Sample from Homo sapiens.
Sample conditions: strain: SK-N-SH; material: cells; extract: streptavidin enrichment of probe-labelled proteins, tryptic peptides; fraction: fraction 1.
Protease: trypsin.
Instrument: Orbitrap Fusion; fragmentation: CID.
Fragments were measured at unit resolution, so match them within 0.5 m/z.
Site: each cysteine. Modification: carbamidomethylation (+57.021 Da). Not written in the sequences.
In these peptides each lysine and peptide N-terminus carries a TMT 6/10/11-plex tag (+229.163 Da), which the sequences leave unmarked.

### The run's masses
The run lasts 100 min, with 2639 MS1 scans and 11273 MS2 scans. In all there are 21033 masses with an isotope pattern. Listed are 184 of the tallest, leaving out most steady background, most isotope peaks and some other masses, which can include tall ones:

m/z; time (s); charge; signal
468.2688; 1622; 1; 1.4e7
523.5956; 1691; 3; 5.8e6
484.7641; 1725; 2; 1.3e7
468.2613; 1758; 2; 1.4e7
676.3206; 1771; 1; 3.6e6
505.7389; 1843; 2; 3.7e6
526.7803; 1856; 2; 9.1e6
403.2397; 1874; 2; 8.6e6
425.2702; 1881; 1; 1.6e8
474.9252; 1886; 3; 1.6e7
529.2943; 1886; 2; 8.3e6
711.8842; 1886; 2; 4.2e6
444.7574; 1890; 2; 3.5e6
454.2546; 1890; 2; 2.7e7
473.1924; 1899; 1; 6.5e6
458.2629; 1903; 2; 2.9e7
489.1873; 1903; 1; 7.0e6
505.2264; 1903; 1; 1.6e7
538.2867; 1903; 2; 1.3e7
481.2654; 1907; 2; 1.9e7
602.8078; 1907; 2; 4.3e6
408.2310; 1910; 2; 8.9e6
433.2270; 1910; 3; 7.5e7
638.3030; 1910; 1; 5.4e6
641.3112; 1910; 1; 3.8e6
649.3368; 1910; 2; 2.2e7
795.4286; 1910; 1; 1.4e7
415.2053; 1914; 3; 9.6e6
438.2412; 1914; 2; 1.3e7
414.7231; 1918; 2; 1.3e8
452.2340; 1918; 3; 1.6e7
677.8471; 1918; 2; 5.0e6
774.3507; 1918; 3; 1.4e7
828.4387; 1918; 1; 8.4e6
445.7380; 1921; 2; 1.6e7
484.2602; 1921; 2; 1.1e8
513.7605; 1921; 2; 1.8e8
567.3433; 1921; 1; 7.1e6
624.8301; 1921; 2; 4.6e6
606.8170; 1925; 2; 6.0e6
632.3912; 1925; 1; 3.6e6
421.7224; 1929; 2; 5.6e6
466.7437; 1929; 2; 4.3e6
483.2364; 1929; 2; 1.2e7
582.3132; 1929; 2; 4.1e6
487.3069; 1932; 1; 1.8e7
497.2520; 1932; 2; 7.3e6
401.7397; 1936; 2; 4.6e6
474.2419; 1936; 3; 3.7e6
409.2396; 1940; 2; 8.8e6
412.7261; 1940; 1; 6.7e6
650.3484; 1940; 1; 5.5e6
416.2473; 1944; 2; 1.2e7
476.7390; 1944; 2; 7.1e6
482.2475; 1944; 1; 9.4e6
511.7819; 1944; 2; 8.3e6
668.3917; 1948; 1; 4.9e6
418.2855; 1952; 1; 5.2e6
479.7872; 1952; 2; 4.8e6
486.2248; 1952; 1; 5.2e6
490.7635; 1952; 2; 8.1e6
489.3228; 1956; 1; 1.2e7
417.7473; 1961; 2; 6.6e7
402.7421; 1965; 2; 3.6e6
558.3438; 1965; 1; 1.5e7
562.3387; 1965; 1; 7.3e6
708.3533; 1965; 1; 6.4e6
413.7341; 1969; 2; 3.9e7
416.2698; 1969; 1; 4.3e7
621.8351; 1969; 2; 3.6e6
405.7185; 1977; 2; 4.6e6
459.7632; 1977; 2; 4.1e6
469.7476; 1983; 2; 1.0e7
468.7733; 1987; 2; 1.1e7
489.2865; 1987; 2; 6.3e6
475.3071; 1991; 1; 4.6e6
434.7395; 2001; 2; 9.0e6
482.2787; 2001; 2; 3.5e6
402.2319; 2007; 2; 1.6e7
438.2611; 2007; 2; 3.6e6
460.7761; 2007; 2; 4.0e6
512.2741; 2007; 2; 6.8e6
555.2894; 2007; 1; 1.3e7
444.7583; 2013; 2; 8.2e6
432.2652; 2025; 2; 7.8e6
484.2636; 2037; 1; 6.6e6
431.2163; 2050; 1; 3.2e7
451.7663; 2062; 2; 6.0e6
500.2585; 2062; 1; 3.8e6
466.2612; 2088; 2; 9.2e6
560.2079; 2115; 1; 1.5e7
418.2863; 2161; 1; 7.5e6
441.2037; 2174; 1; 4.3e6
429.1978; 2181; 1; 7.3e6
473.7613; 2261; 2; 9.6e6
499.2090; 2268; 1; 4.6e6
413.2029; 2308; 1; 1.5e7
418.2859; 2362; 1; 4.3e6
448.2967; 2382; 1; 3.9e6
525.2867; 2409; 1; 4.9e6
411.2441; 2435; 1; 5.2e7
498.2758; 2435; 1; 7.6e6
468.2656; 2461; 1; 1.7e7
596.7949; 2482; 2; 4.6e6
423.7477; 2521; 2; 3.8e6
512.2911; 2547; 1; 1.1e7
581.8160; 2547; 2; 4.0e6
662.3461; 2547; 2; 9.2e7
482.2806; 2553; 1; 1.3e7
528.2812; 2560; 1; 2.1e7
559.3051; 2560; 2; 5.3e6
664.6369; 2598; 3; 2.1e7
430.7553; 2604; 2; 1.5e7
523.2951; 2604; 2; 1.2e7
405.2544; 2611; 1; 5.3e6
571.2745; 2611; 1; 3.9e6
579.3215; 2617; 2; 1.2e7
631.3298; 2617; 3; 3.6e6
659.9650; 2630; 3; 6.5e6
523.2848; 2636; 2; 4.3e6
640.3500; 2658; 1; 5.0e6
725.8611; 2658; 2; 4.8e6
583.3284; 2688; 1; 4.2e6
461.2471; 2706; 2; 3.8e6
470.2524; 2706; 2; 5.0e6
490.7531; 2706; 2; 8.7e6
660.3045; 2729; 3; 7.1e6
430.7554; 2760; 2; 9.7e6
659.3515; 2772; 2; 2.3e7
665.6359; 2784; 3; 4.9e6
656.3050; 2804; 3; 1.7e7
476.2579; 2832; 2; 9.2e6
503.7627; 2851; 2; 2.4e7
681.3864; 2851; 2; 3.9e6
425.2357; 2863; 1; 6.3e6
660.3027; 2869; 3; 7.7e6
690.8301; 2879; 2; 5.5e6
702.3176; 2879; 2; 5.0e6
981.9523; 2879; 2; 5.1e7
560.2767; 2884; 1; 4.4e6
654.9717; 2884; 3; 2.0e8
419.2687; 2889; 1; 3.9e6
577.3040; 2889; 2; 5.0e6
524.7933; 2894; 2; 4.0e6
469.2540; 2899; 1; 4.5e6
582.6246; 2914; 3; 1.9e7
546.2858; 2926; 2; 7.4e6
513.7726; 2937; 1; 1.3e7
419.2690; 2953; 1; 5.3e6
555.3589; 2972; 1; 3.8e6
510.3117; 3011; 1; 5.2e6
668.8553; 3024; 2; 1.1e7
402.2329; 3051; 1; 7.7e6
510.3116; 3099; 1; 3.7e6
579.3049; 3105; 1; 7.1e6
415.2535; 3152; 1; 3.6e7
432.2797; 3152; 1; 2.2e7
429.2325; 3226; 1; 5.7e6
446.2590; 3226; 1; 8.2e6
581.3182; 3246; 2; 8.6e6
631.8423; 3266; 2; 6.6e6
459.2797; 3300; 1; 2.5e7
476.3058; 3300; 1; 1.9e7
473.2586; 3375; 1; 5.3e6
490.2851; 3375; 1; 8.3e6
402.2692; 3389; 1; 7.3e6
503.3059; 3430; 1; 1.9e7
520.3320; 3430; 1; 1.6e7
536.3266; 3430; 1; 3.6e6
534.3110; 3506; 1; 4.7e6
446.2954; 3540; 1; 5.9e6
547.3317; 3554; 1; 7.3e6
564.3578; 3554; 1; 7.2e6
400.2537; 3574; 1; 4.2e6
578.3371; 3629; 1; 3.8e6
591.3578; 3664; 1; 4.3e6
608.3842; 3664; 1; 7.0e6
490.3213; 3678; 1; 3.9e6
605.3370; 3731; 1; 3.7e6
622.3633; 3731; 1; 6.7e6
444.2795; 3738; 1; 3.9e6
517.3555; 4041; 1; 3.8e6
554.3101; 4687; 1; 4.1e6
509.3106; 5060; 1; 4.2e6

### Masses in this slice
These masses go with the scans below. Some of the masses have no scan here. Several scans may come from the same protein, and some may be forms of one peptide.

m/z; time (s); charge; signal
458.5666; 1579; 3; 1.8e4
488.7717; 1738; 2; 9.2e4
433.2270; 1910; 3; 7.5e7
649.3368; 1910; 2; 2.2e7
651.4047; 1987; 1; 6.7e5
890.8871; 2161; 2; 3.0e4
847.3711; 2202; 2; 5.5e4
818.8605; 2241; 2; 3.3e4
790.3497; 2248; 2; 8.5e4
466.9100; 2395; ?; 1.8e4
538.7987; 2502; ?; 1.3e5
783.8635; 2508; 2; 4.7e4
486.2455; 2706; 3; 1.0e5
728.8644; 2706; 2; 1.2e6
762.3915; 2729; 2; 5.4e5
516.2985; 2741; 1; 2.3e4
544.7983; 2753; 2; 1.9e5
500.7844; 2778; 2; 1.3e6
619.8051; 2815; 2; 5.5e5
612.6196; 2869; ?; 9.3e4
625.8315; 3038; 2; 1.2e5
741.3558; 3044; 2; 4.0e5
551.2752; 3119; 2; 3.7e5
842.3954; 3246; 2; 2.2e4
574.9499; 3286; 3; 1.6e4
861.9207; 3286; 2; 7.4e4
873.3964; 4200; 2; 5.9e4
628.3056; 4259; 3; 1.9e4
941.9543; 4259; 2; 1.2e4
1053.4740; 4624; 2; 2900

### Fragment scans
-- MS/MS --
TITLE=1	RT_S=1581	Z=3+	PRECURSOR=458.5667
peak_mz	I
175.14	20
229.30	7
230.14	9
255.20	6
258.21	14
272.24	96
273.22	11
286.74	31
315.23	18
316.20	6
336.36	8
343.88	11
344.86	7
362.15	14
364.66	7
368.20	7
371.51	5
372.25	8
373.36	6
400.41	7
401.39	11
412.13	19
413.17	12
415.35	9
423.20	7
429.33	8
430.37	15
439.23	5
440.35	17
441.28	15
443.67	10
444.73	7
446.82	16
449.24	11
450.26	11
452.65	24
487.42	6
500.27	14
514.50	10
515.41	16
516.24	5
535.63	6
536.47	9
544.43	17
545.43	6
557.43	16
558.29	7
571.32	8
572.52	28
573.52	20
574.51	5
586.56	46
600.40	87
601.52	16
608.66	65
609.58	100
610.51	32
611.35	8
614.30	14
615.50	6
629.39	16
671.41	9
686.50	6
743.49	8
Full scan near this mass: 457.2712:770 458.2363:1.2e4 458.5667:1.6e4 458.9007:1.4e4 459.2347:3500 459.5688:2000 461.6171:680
Fragment annotation:
b14^2: 600.40
b6: 572.52
y1: 175.14
b7^2: 315.23
b4-18: 440.35
y14^2 or a6: 544.43
b5: 515.41
b7: 629.39
y10^2 or a4: 430.37
b8^2: 343.88
b3: 401.39
b9^2: 372.25
b11^2: 429.33
b9: 743.49
b8: 686.50
b5 iso1: 516.24
Possible identities:
1. GGGGGGGGGGGGRER (prob. 0.99)

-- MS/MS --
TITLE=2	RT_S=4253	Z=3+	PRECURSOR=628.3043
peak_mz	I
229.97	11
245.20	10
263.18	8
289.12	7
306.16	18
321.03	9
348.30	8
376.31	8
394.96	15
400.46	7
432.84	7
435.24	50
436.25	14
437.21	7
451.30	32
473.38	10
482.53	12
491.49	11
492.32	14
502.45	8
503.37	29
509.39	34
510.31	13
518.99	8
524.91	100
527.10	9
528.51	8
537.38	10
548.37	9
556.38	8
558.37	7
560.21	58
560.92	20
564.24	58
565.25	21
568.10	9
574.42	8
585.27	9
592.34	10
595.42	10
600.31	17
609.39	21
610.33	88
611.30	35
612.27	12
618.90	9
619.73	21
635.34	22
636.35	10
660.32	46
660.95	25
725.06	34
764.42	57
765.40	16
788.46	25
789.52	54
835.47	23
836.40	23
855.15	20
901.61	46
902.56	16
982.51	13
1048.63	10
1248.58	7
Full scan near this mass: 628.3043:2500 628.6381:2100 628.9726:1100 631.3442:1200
Fragment annotation:
b7^2: 524.91
b8^2: 560.21
y4: 564.24
y6: 764.42
b12^2: 789.52
y3: 435.24
b10^2: 660.32
b6: 901.61
b11^2: 725.06
b6^2: 451.30
b5: 788.46
y7: 835.47
y5: 635.34
y4 iso1: 565.25
b13^2: 855.15
y2: 306.16
y6 iso1: 765.40
b6 iso1: 902.56
y3 iso1: 436.25
y8: 982.51
y5 iso1: 636.35
b7: 1048.63
y9^2: 548.37
b3: 558.37
y2-17: 289.12
b9: 1248.58
Possible identities:
1. QAETELFAEAEEMR (prob. 0.99)

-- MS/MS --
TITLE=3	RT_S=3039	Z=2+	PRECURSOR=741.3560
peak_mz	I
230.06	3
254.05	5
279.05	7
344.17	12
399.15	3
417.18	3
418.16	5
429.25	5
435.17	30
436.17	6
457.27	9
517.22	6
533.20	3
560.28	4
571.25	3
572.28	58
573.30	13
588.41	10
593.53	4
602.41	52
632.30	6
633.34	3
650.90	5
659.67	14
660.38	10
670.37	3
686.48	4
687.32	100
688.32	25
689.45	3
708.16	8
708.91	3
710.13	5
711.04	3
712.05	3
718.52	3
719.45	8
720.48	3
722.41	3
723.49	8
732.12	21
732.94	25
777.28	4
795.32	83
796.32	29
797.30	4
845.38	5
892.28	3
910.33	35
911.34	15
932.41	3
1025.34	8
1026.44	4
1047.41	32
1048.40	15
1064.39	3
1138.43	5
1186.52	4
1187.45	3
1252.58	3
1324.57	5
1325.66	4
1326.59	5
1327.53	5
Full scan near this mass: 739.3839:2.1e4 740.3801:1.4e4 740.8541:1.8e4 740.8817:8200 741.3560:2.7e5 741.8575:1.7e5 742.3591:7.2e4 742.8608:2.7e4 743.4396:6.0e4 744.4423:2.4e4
Fragment annotation:
b4: 687.32
y7: 795.32
b3: 572.28
b9^2: 602.41
y8: 910.33
b8: 1047.41
y3: 435.17
y7 iso1: 796.32
b4 iso1: 688.32
p-18^2: 732.12
y8 iso1: 911.34
b8 iso1: 1048.40
b3 iso1: 573.30
b1: 344.17
b2: 457.27
y9: 1025.34
y2: 279.05
y3 iso1: 436.17
b6: 845.38
y10: 1138.43
a2: 429.25
y3-17: 418.16
y7-18: 777.28
b9-17: 1186.52
y9 iso1: 1026.44
y3-18: 417.18
b4-17: 670.37
b9-17 iso1: 1187.45
b7: 932.41
y4-17: 533.20
y8-18: 892.28
Possible identities:
1. NIDDGTSDRPY (prob. 0.99)

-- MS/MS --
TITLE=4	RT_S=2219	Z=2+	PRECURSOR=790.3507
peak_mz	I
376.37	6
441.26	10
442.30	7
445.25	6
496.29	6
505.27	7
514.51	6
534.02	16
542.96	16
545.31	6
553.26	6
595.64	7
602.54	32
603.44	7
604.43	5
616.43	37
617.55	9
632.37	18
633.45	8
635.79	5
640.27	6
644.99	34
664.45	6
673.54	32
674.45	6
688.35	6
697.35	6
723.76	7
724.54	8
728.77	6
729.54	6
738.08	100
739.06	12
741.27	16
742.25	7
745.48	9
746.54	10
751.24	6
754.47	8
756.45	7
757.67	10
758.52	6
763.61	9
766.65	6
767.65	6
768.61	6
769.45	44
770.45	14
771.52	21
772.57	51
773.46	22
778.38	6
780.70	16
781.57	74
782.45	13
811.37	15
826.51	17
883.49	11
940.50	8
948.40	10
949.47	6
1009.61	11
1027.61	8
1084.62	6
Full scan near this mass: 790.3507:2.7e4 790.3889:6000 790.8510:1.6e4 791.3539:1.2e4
Fragment annotation:
b16^2: 738.08
p-18^2: 781.57
b7: 769.45
b13^2: 616.43
b14^2: 644.99
b15^2: 673.54
b6: 632.37
b8: 826.51
b12^2: 542.96
y10: 811.37
b7 iso1: 770.45
b9: 883.49
b11-18: 1009.61
y11: 948.40
b10: 940.50
b6 iso1: 633.45
y9: 754.47
b11: 1027.61
y6: 553.26
y8: 697.35
y7: 640.27
b5: 545.31
b12: 1084.62
y5: 496.29
y11 iso1: 949.47
Possible identities:
1. GGSGGSHGGGSGFGGES (prob. 0.99)

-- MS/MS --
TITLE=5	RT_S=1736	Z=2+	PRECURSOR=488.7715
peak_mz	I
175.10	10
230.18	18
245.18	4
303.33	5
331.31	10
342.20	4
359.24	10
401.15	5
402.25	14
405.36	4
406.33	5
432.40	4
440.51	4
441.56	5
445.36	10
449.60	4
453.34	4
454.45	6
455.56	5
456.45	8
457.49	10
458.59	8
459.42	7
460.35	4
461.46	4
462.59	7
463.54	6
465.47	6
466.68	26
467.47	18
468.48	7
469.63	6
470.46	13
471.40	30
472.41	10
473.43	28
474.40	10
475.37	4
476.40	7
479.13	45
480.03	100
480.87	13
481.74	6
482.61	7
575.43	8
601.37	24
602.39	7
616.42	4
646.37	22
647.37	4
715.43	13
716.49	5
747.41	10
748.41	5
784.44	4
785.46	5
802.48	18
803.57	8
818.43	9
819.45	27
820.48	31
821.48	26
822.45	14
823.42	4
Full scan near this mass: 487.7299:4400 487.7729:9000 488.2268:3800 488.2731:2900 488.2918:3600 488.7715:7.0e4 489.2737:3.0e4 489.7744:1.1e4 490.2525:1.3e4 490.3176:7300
Fragment annotation:
p-18^2: 480.03
b3: 473.43
b4: 601.37
y6: 646.37
b6: 802.48
b2: 402.25
b5: 715.43
b3 iso1: 474.40
y1: 175.10
b1: 331.31
y3-17: 359.24
a3: 445.36
y5: 575.43
b6 iso1: 803.57
b4 iso1: 602.39
a1: 303.33
b5 iso1: 716.49
b6-17: 785.46
y2-17: 245.18
y6 iso1: 647.37
b6-18: 784.44
Possible identities:
1. TAAQNSR (prob. 0.99)

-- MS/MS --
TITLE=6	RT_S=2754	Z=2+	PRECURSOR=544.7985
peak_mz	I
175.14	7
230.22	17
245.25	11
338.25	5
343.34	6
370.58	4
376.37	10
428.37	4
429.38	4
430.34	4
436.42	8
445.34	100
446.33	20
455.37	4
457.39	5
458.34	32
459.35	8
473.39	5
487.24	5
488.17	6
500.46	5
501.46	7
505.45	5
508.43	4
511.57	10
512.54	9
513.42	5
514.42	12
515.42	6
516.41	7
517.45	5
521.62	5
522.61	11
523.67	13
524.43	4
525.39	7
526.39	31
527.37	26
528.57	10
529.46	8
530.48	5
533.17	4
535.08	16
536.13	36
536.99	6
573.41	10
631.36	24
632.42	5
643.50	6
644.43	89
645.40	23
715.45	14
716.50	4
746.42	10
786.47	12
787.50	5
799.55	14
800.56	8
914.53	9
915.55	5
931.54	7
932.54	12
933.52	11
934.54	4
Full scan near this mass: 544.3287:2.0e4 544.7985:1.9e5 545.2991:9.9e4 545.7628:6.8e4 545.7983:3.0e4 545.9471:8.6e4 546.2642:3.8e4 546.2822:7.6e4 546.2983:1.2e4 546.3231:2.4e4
Fragment annotation:
y4: 445.34
b4: 644.43
p-18^2: 536.13
b2: 458.34
y6: 631.36
b4 iso1: 645.40
y4 iso1: 446.33
b5: 715.45
b6: 786.47
y7: 746.42
b7: 914.53
b2 iso1: 459.35
a3: 501.46
y1: 175.14
b1: 343.34
y6 iso1: 632.42
b6 iso1: 787.50
b7 iso1: 915.55
b5 iso1: 716.50
y4-17: 428.37
Possible identities:
1. LDADAAQR (prob. 0.98)

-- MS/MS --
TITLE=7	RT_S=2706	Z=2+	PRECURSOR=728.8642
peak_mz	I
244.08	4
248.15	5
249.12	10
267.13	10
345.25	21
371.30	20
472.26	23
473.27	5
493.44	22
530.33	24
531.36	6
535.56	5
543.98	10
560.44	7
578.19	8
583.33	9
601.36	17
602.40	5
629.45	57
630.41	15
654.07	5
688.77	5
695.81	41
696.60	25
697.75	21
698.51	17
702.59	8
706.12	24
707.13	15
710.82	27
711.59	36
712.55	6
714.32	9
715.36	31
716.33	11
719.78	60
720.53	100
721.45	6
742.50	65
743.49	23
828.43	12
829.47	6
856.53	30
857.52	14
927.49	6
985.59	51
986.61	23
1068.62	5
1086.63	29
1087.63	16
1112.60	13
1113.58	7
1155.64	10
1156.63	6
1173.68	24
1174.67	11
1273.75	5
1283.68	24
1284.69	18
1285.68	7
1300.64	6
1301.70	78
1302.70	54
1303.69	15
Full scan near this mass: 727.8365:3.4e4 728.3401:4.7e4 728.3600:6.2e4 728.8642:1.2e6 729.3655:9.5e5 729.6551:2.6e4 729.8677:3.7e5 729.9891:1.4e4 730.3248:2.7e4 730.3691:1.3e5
Fragment annotation:
b10: 1301.70
b5: 742.50
p-18^2: 719.78
b4: 629.45
b10 iso1: 1302.70
b7: 985.59
y6: 715.36
b6: 856.53
b8: 1086.63
b10-18: 1283.68
b3: 530.33
b9: 1173.68
b5 iso1: 743.49
b7 iso1: 986.61
y4: 472.26
b1: 345.25
y3: 371.30
y5: 601.36
b8 iso1: 1087.63
b4 iso1: 630.41
b6 iso1: 857.52
y10: 1112.60
y7: 828.43
b9 iso1: 1174.67
y6 iso1: 716.33
y2-17: 267.13
b9-18: 1155.64
y5-18: 583.33
y10 iso1: 1113.58
y7 iso1: 829.47
y8: 927.49
b3 iso1: 531.36
y4 iso1: 473.27
b8-18: 1068.62
a10: 1273.75
y5 iso1: 602.40
Possible identities:
1. DGQVINETSQH (prob. 0.99)

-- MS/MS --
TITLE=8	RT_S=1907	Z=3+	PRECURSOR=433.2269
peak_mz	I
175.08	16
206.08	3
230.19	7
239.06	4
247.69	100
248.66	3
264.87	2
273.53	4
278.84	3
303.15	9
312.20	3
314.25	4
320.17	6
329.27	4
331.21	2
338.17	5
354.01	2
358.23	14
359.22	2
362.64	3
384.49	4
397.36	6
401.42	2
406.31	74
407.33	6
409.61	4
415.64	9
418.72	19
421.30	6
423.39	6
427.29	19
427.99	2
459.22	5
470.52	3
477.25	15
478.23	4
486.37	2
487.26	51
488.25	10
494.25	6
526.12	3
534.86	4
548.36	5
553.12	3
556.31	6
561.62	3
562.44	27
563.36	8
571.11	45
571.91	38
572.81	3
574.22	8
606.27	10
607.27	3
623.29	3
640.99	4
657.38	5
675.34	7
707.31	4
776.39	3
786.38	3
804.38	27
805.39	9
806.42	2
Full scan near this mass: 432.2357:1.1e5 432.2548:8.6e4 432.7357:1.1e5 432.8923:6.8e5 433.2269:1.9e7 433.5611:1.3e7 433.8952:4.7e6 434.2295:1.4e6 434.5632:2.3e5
Fragment annotation:
y3^2: 247.69
y6^2: 406.31
b2: 487.26
b5: 804.38
b7^2: 562.44
p-18^3: 427.29
y1: 175.08
y3-17: 477.25
b1: 358.23
y4-17: 606.27
b2 iso1: 488.25
y4-18^2: 303.15
b5 iso1: 805.39
b3: 574.22
b4: 675.34
y3: 494.25
b3-18: 556.31
a2: 459.22
y3-17 iso1: 478.23
y5^2: 362.64
y4^2: 312.20
y4-17 iso1: 607.27
b5-18: 786.38
y4: 623.29
b1 iso1: 359.22
y2: 331.21
Possible identities:
1. QESTEYRR (prob. 0.99)

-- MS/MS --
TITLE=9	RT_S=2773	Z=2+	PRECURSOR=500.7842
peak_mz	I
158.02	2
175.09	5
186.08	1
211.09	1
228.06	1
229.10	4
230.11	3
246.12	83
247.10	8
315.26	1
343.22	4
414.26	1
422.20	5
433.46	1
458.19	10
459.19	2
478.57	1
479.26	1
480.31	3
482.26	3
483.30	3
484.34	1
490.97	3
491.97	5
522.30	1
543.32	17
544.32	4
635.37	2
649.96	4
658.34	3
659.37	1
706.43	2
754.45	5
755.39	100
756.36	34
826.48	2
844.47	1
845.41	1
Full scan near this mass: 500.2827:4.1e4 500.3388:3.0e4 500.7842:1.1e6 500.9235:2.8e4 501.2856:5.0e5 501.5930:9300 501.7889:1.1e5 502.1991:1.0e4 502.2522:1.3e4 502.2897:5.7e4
Fragment annotation:
b5: 755.39
y2: 246.12
b5 iso1: 756.36
b3: 543.32
y4: 458.19
y1: 175.09
p-18^2: 491.97
y2-17: 229.10
b3 iso1: 544.32
b1: 343.22
y6: 658.34
y4 iso1: 459.19
y6 iso1: 659.37
Possible identities:
1. IAEPDAR (prob. 0.95)

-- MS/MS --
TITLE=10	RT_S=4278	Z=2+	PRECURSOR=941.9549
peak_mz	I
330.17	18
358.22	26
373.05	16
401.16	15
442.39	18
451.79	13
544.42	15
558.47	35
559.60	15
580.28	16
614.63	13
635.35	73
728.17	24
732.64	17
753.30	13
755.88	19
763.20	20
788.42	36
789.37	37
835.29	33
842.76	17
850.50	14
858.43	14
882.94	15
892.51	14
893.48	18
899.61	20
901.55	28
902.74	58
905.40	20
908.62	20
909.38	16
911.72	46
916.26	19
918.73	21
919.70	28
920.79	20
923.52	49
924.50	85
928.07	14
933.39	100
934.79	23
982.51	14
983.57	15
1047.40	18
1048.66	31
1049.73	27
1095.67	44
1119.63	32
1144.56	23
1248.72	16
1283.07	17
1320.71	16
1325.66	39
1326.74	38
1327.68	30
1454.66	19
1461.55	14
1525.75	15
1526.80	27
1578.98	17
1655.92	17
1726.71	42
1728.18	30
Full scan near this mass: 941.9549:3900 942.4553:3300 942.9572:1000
Same neutral mass as scan 2, in a different charge state and at about the same time. The peaks in common include scan 2's b3, b5, b6, b7, b9, y5, y7 and y8.
Fragment annotation:
p-18^2: 933.39
y5: 635.35
y9: 1095.67
y11: 1325.66
y11 iso1: 1326.74
b5: 788.42
b3: 558.47
y7: 835.29
b8: 1119.63
b7: 1048.66
b6: 901.55
b1: 358.22
y12^2: 728.17
y12: 1454.66
b9: 1248.72
b3 iso1: 559.60
y13: 1525.75
y8: 982.51
Possible identities:
1. QAETELFAEAEEMR (prob. 0.99)

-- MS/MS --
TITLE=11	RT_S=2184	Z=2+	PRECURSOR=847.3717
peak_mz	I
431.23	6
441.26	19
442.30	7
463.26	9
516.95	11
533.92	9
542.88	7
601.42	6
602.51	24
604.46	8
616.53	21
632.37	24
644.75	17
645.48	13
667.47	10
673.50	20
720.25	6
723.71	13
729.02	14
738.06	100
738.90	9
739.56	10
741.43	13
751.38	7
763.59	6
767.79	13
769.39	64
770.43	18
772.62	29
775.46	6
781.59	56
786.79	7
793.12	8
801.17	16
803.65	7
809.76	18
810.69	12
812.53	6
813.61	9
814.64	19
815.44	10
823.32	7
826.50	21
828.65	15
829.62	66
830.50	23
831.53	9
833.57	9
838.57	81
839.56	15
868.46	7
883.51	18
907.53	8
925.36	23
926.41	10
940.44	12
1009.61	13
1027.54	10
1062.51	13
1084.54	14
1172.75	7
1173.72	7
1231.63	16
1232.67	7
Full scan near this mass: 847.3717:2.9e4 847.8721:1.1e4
Relative to scan 4, this peptide measures about 114.04 Da heavier. Recurring here: that scan's b8, b9, b10, b11, b12, b12^2, b15^2 and b16^2. Shifted by that mass: scan 4's y9 to 868.46 (y11 here), y10 to 925.36 (y12 here), y11 to 1062.51 (y13 here).
Fragment annotation:
b16^2: 738.06
p-18^2: 838.57
b7: 769.39
b17^2: 781.59
b6: 632.37
y12: 925.36
b8: 826.50
b15^2: 673.50
b7 iso1: 770.43
b9: 883.51
b13: 1231.63
b12: 1084.54
a7: 741.43
y13: 1062.51
b10: 940.44
y12 iso1: 926.41
b11: 1027.54
y6: 463.26
y12-18: 907.53
b13 iso1: 1232.67
b12^2: 542.88
b7-18: 751.38
y11: 868.46
b3: 431.23
Possible identities:
1. GGSGGSHGGGSGFGGESGG (prob. 0.99)

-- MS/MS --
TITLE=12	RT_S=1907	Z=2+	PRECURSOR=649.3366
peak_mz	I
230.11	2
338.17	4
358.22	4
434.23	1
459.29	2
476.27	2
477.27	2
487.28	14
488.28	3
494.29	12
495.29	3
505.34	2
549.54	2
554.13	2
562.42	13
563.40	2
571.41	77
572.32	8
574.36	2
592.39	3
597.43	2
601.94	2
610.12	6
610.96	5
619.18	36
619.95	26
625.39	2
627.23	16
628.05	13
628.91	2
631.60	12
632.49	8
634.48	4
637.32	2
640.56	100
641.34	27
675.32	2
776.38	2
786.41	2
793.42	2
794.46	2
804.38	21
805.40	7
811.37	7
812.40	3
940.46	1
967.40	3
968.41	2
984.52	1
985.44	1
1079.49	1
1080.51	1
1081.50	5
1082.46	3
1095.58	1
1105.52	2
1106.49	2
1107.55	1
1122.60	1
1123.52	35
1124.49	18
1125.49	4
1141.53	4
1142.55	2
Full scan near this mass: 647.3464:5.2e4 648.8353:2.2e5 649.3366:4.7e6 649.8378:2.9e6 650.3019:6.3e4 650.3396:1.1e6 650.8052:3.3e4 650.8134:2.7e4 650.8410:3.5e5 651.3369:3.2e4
The same neutral mass as scan 8, at another charge and at about the same time. Recurring here: scan 8's b1, b2, b3, b4, b5, b7^2 and y3.
Fragment annotation:
p-18^2: 640.56
b7: 1123.52
b5: 804.38
b7 iso1: 1124.49
b2: 487.28
b7^2: 562.42
y3: 494.29
y6: 811.37
b5 iso1: 805.40
b1: 358.22
b6: 967.40
y3 iso1: 495.29
b2 iso1: 488.28
y6 iso1: 812.40
b7-17: 1106.49
b7-18: 1105.52
y6-18: 793.42
y3-17: 477.27
b3: 574.36
b6 iso1: 968.41
b4: 675.32
b7-17 iso1: 1107.55
Possible identities:
1. QESTEYRR (prob. 0.99)

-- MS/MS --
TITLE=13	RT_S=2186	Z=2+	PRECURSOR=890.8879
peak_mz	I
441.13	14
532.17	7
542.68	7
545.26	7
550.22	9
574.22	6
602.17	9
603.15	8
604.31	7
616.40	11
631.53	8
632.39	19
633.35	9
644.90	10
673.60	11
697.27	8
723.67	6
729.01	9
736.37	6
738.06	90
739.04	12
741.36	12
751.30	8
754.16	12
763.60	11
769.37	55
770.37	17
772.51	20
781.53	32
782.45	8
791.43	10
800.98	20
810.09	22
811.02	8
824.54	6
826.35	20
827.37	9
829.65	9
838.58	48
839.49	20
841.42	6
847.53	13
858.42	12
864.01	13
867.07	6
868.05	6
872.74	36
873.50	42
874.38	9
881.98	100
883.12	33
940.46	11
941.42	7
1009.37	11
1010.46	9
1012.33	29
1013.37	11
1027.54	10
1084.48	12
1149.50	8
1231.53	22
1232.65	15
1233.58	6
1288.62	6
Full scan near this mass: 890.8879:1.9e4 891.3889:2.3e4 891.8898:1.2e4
Compared with scan 11, the neutral mass is about 87.03 Da heavier. Shared peaks include that scan's b8, b10, b11, b12, b12^2, b13, b16^2 and b17^2. Moved by the same mass: that scan's y6 to 550.22 (y7 here), y12 to 1012.33 (y13 here), y13 to 1149.50 (y14 here).
Fragment annotation:
p-18^2: 881.98
b16^2: 738.06
b7: 769.37
b19^2: 838.58
b17^2: 781.53
y13: 1012.33
b13: 1231.53
b8: 826.35
b6: 632.39
b7 iso1: 770.37
b13 iso1: 1232.65
b12: 1084.48
y9: 754.16
a7: 741.36
b11-18: 1009.37
b13^2: 616.40
b10: 940.46
y13 iso1: 1013.37
b11: 1027.54
b14^2: 644.90
b8 iso1: 827.37
b11-18 iso1: 1010.46
b6 iso1: 633.35
y7: 550.22
y14: 1149.50
b7-18: 751.30
y8: 697.27
b5: 545.26
b10 iso1: 941.42
y7-18: 532.17
b12^2: 542.68
y10: 841.42
y9-18: 736.37
b14: 1288.62
Possible identities:
1. GGSGGSHGGGSGFGGESGGS (prob. 0.99)

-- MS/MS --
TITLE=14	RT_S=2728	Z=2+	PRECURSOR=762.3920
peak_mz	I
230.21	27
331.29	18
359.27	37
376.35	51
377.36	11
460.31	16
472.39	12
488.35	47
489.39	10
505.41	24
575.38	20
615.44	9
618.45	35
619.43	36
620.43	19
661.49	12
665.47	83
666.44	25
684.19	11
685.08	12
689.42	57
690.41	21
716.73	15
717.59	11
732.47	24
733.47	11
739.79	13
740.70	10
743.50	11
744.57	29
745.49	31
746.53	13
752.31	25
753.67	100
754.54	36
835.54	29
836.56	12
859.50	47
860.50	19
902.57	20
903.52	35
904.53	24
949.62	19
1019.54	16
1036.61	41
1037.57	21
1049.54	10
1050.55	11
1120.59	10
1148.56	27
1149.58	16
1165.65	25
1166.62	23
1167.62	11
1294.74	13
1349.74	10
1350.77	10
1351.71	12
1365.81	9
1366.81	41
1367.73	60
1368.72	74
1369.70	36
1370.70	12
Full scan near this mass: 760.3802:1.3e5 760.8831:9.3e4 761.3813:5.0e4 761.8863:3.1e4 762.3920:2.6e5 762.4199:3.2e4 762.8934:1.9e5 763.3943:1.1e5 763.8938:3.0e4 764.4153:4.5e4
Fragment annotation:
p-18^2: 753.67
y3: 665.47
b4: 689.42
y1: 376.35
b2: 488.35
b6: 859.50
y7: 1036.61
b1: 359.27
y5: 835.54
b8: 1148.56
y8: 1165.65
y3 iso1: 666.44
a5: 732.47
y2: 505.41
y8 iso1: 1166.62
b4 iso1: 690.41
y7 iso1: 1037.57
b3: 575.38
b6 iso1: 860.50
y6: 949.62
a1: 331.29
b7: 1019.54
b8 iso1: 1149.58
a2: 460.31
y5 iso1: 836.56
y1 iso1: 377.36
b5-17: 743.50
a8: 1120.59
b2 iso1: 489.39
Possible identities:
1. EESNAVCEK (prob. 0.99)

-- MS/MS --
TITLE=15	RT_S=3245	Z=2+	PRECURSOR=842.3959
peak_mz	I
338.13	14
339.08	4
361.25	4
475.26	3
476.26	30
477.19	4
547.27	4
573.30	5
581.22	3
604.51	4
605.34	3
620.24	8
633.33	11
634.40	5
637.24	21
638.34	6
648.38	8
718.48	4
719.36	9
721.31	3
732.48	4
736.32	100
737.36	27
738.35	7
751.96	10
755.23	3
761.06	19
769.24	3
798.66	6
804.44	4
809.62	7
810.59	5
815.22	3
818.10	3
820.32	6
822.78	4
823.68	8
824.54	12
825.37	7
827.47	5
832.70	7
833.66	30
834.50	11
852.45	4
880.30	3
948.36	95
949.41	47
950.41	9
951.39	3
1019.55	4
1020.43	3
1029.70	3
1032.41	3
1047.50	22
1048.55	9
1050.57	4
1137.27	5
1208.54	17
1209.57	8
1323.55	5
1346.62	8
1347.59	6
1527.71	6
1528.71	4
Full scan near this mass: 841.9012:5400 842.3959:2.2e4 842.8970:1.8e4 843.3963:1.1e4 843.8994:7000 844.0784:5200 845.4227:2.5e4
Fragment annotation:
y6: 736.32
b7: 948.36
b7 iso1: 949.41
b2: 476.26
p-18^2: 833.66
y6 iso1: 737.36
b8: 1047.50
y5: 637.24
y11: 1208.54
y2: 338.13
b12^2: 751.96
b5: 719.36
b8 iso1: 1048.55
y11 iso1: 1209.57
b11: 1346.62
b4: 648.38
y5 iso1: 638.34
b11 iso1: 1347.59
y12: 1323.55
b2 iso1: 477.19
b3: 547.27
b1: 361.25
y6-18: 718.48
Possible identities:
1. MDATANDVPSDRY (prob. 0.99)

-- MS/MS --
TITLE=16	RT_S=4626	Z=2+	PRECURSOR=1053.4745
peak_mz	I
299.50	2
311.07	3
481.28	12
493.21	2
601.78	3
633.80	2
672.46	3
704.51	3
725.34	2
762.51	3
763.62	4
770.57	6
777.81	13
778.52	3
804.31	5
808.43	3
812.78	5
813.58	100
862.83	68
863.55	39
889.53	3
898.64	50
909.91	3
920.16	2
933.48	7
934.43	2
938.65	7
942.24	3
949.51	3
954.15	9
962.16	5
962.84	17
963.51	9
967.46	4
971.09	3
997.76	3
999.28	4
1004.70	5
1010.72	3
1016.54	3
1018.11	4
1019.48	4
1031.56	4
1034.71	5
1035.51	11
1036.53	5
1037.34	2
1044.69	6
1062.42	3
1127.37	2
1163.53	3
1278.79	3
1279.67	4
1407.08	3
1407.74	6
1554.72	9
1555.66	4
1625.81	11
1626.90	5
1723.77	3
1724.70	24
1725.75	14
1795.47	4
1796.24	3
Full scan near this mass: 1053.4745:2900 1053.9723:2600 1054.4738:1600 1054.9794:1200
Fragment annotation:
b12: 1724.70
b12 iso1: 1725.75
y4: 481.28
b11: 1625.81
b10: 1554.72
b5: 933.48
b9: 1407.74
b4: 770.57
a6: 1034.71
b11 iso1: 1626.90
b10 iso1: 1555.66
b6: 1062.42
b7: 1163.53
y2: 311.07
b8: 1278.79
b5 iso1: 934.43
Possible identities:
1. VYDYYETDEFAVAEY (prob. 0.90)

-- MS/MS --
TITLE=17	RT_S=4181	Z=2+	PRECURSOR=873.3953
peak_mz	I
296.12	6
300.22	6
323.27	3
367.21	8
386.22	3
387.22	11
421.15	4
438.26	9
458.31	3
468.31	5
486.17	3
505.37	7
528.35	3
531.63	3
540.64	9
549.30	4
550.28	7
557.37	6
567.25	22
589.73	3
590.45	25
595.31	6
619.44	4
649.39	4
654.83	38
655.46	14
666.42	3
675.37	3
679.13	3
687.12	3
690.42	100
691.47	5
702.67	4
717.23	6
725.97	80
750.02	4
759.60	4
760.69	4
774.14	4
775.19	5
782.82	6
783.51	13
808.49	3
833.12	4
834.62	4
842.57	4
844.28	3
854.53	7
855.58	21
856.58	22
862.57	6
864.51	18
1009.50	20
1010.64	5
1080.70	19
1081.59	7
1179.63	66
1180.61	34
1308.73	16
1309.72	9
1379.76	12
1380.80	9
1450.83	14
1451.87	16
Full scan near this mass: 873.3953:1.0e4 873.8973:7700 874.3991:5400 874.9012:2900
Fragment annotation:
b8: 1179.63
b8 iso1: 1180.61
y5: 567.25
b6: 1009.50
b7: 1080.70
p-18^2: 864.51
b9: 1308.73
b11: 1450.83
b10: 1379.76
b9 iso1: 1309.72
b10 iso1: 1380.80
y4: 438.26
y3: 367.21
b7 iso1: 1081.59
y5-17: 550.28
y2: 296.12
b5: 862.57
b6 iso1: 1010.64
y4-17: 421.15
b3: 619.44
y6-17: 649.39
y5-18: 549.30
y6: 666.42
Possible identities:
1. EMEENFAVEAANY (prob. 0.99)

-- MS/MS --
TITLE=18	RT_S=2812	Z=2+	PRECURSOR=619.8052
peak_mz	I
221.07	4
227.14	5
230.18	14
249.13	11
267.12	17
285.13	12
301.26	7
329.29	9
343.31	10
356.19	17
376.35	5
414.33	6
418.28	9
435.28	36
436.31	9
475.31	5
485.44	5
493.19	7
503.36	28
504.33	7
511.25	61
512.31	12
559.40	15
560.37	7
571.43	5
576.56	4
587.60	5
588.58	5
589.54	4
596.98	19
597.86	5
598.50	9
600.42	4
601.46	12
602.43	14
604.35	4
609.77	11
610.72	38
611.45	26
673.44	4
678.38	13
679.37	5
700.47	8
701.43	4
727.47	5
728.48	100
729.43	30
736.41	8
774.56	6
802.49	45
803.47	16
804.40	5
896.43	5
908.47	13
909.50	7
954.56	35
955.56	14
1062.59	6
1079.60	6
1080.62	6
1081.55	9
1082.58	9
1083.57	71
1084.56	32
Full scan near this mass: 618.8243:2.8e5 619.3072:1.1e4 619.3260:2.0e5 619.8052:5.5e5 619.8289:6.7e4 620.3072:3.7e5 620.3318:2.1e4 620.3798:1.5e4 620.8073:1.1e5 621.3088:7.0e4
Fragment annotation:
b4: 728.48
b7: 1083.57
y4: 511.25
p-18^2: 610.72
b6: 954.56
b7 iso1: 1084.56
b4 iso1: 729.43
b2: 503.36
y2-18: 267.12
b6 iso1: 955.56
y4 iso1: 512.31
y2: 285.13
b1: 343.31
a4: 700.47
y6: 736.41
b2 iso1: 504.33
y4-18: 493.19
y3: 414.33
b2-18: 485.44
y7: 896.43
a2: 475.31
b3: 600.42
Possible identities:
1. ICPQPEEH (prob. 0.99)

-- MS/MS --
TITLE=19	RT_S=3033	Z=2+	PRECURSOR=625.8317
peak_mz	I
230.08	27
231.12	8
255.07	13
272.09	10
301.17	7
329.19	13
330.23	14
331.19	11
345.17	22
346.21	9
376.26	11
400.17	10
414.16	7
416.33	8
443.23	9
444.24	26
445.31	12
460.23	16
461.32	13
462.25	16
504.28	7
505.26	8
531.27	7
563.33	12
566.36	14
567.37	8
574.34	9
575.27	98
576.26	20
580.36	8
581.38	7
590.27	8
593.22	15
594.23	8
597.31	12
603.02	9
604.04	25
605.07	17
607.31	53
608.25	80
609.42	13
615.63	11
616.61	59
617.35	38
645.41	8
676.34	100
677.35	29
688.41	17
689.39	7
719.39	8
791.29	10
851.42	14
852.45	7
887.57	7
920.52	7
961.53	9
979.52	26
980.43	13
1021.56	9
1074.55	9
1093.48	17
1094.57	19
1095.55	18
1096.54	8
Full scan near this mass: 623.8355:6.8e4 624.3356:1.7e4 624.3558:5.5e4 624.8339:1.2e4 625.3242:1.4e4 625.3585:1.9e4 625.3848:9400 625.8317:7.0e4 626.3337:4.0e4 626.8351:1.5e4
Fragment annotation:
y5: 676.34
b3: 575.27
p-18^2: 616.61
y5 iso1: 677.35
b6: 979.52
b3 iso1: 576.26
b4: 688.41
b2: 460.23
b5: 851.42
b6 iso1: 980.43
y4: 563.33
b1: 331.19
y2: 272.09
y6: 791.29
y3: 400.17
b6-18: 961.53
y7: 920.52
b4 iso1: 689.39
b5 iso1: 852.45
Possible identities:
1. TEDIYQPR (prob. 0.99)

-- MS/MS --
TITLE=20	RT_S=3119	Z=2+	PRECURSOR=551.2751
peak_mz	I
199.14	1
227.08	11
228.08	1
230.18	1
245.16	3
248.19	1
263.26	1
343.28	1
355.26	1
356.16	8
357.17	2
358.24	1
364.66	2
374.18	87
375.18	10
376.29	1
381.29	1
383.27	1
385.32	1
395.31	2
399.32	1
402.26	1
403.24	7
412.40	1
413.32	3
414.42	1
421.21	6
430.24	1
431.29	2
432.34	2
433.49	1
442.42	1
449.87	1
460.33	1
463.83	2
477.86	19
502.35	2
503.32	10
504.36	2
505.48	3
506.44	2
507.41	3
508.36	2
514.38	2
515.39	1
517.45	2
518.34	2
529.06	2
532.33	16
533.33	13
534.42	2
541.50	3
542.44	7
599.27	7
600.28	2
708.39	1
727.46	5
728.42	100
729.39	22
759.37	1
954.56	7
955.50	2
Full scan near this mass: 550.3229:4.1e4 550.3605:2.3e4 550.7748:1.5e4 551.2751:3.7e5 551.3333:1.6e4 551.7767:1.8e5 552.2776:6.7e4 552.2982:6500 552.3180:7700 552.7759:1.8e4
Compared with scan 18, the neutral mass is about 137.06 Da lighter. Recurring here: scan 18's b2, b4 and b6. Shifted by that mass: that scan's y4 to 374.18 (y3 here), y6 to 599.27 (y5 here).
Fragment annotation:
b4: 728.42
y3: 374.18
b4 iso1: 729.39
y3 iso1: 375.18
b2: 503.32
y3-18: 356.16
y5: 599.27
p-18^2: 542.44
b6: 954.56
b2 iso1: 504.36
y3-18 iso1: 357.17
b6 iso1: 955.50
Possible identities:
1. ICPQPEE (prob. 0.99)

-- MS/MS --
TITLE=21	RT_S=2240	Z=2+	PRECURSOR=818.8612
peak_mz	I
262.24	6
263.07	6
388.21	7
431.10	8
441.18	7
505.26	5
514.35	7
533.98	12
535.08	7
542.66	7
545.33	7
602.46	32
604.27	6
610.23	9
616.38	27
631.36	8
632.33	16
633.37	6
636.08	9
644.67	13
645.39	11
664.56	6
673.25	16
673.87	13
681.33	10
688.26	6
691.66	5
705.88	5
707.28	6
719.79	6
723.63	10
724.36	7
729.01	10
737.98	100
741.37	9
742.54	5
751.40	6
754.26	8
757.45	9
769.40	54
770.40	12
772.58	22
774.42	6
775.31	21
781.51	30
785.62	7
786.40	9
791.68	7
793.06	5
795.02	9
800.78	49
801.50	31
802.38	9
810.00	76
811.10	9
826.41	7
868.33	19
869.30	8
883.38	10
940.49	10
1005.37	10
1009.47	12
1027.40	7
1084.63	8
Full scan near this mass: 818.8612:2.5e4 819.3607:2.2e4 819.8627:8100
Compared with scan 11, the neutral mass is about 57.02 Da lighter. The peaks in common include scan 11's b7, b8, b9, b10, b11, b12, b16^2 and b17^2. Moved by the same mass: that scan's y12 to 868.33 (y11 here), y13 to 1005.37 (y12 here).
Fragment annotation:
b16^2: 737.98
p-18^2: 810.00
b7: 769.40
b17^2: 781.51
b13^2: 616.38
y11: 868.33
b6: 632.33
b11-18: 1009.47
b7 iso1: 770.40
b10: 940.49
y12: 1005.37
b9: 883.38
a7: 741.37
y7: 610.23
b12: 1084.63
y9: 754.26
b3: 431.10
y11 iso1: 869.30
b8: 826.41
y5-18: 388.21
b5: 545.33
b11: 1027.40
b6 iso1: 633.37
b7-18: 751.40
Possible identities:
1. GGSGGSHGGGSGFGGESG (prob. 0.99)

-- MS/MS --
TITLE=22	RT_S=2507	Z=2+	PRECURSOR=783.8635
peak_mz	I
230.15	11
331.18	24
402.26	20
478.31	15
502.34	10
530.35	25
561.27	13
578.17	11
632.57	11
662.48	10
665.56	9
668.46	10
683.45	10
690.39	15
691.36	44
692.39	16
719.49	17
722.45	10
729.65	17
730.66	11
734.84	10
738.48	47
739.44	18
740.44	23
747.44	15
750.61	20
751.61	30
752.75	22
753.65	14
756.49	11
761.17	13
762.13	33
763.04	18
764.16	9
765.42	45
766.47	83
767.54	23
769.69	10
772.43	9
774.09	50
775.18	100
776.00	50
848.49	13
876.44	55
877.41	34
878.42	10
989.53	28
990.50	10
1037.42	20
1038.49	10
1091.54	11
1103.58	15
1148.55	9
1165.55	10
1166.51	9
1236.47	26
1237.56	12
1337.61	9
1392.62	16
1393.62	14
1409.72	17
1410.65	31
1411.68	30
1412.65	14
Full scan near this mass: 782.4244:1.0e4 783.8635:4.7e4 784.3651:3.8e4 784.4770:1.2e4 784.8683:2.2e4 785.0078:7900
Fragment annotation:
p-18^2: 775.18
b6: 876.44
y5: 691.36
y7: 877.41
b7: 989.53
y10: 1236.47
b3: 530.35
b1: 331.18
y8: 1037.42
b2: 402.26
b10: 1392.62
y5 iso1: 692.39
b5: 747.44
b4: 690.39
b8: 1103.58
b10 iso1: 1393.62
y4-17: 561.27
y10 iso1: 1237.56
y4: 578.17
b7 iso1: 990.50
y9: 1165.55
y7 iso1: 878.42
y8 iso1: 1038.49
a3: 502.34
y9 iso1: 1166.51
Possible identities:
1. TAQCGEINCER (prob. 0.99)

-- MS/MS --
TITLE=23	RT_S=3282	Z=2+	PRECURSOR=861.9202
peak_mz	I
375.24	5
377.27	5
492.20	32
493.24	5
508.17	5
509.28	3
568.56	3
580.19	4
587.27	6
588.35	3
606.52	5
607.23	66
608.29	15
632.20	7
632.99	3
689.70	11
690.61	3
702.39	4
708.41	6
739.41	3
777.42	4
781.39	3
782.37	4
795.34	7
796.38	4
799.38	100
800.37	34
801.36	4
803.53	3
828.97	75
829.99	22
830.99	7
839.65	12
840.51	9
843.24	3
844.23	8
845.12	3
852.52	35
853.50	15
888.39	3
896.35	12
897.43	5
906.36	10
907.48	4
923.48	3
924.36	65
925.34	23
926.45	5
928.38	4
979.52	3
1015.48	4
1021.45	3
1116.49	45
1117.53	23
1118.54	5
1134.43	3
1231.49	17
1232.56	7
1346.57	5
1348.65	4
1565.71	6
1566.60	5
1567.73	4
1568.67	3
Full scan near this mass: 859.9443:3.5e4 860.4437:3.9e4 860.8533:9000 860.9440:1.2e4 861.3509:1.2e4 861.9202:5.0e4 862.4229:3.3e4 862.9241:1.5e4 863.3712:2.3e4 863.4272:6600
Fragment annotation:
y7: 799.38
b3: 607.23
b6: 924.36
y10: 1116.49
p-18^2: 852.52
y7 iso1: 800.37
b2: 492.20
y10 iso1: 1117.53
b6 iso1: 925.34
y11: 1231.49
b3 iso1: 608.29
a6: 896.35
b6-18: 906.36
b5: 795.34
y11 iso1: 1232.56
y5-18: 587.27
b4: 708.41
y9^2: 508.17
y3: 375.24
b2 iso1: 493.24
y12: 1346.57
b1: 377.27
y7-17: 782.37
b5-18: 777.42
y9: 1015.48
y8: 928.38
b10: 1348.65
y6: 702.39
b5 iso1: 796.38
b6-18 iso1: 907.48
b7: 1021.45
y7-18: 781.39
Possible identities:
1. FDDTSEPPTETVR (prob. 0.99)

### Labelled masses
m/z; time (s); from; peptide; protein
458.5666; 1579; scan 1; GGGGGGGGGGGGRER; U2AF1
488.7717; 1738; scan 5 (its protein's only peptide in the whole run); TAAQNSR; HEATR5B (rests on one peptide)
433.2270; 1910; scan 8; QESTEYRR; VIM
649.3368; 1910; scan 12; QESTEYRR; VIM
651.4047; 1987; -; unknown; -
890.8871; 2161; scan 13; GGSGGSHGGGSGFGGESGGS; KRT9 (or a close relative), a contaminant
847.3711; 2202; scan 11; GGSGGSHGGGSGFGGESGG; KRT9 (or a close relative), a contaminant
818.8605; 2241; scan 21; GGSGGSHGGGSGFGGESG; KRT9 (or a close relative), a contaminant
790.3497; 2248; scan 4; GGSGGSHGGGSGFGGES; KRT9 (or a close relative), a contaminant
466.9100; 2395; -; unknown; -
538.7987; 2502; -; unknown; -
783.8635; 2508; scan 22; TAQCGEINCER; CRIM1
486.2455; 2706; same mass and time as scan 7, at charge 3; DGQVINETSQH; VIM
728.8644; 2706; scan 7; DGQVINETSQH; VIM
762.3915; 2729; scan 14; EESNAVCEK; A2M of Bos taurus, a contaminant
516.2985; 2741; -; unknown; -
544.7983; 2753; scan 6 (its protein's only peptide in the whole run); LDADAAQR; TSPAN10 (rests on one peptide)
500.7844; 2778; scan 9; IAEPDAR; CRIM1
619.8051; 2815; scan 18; ICPQPEEH; A2M of Bos taurus, a contaminant
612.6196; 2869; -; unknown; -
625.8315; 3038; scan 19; TEDIYQPR; A2M of Bos taurus, a contaminant
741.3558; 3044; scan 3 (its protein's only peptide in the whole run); NIDDGTSDRPY; RPL27 (rests on one peptide)
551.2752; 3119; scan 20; ICPQPEE; A2M of Bos taurus, a contaminant
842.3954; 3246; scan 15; MDATANDVPSDRY; PDIA4
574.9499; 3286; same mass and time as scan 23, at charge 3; FDDTSEPPTETVR; A2M of Bos taurus, a contaminant
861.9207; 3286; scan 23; FDDTSEPPTETVR; A2M of Bos taurus, a contaminant
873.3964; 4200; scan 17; EMEENFAVEAANY; VIM
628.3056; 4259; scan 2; QAETELFAEAEEMR; MYH10
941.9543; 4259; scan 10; QAETELFAEAEEMR; MYH10
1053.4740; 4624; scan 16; VYDYYETDEFAVAEY; A2M of Bos taurus, a contaminant

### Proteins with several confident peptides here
- Scans 4, 11, 13 and 21: 4 peptides of Keratin, type I cytoskeletal 9 (KRT9, P35527), a common contaminant. These scans cover residues 580-599 of its 623 residues.
- Scans 7, 8, 12 and 17: 3 peptides of Vimentin (VIM, P08670). These scans cover residues 314-321, 346-358 and 451-461 of its 466 residues.
- Scans 9 and 22: 2 peptides of Cysteine-rich motor neuron 1 protein (CRIM1, Q9NZV1). These scans cover residues 368-378 and 1008-1014 of its 1036 residues.
- Scans 14, 16, 18, 19, 20 and 23: 6 peptides of Alpha-2-macroglobulin (A2M, Q7SIH1, Bos taurus), a common contaminant. These scans cover residues 281-289, 690-697, 722-734, 1230-1237 and 1485-1499 of its 1510 residues.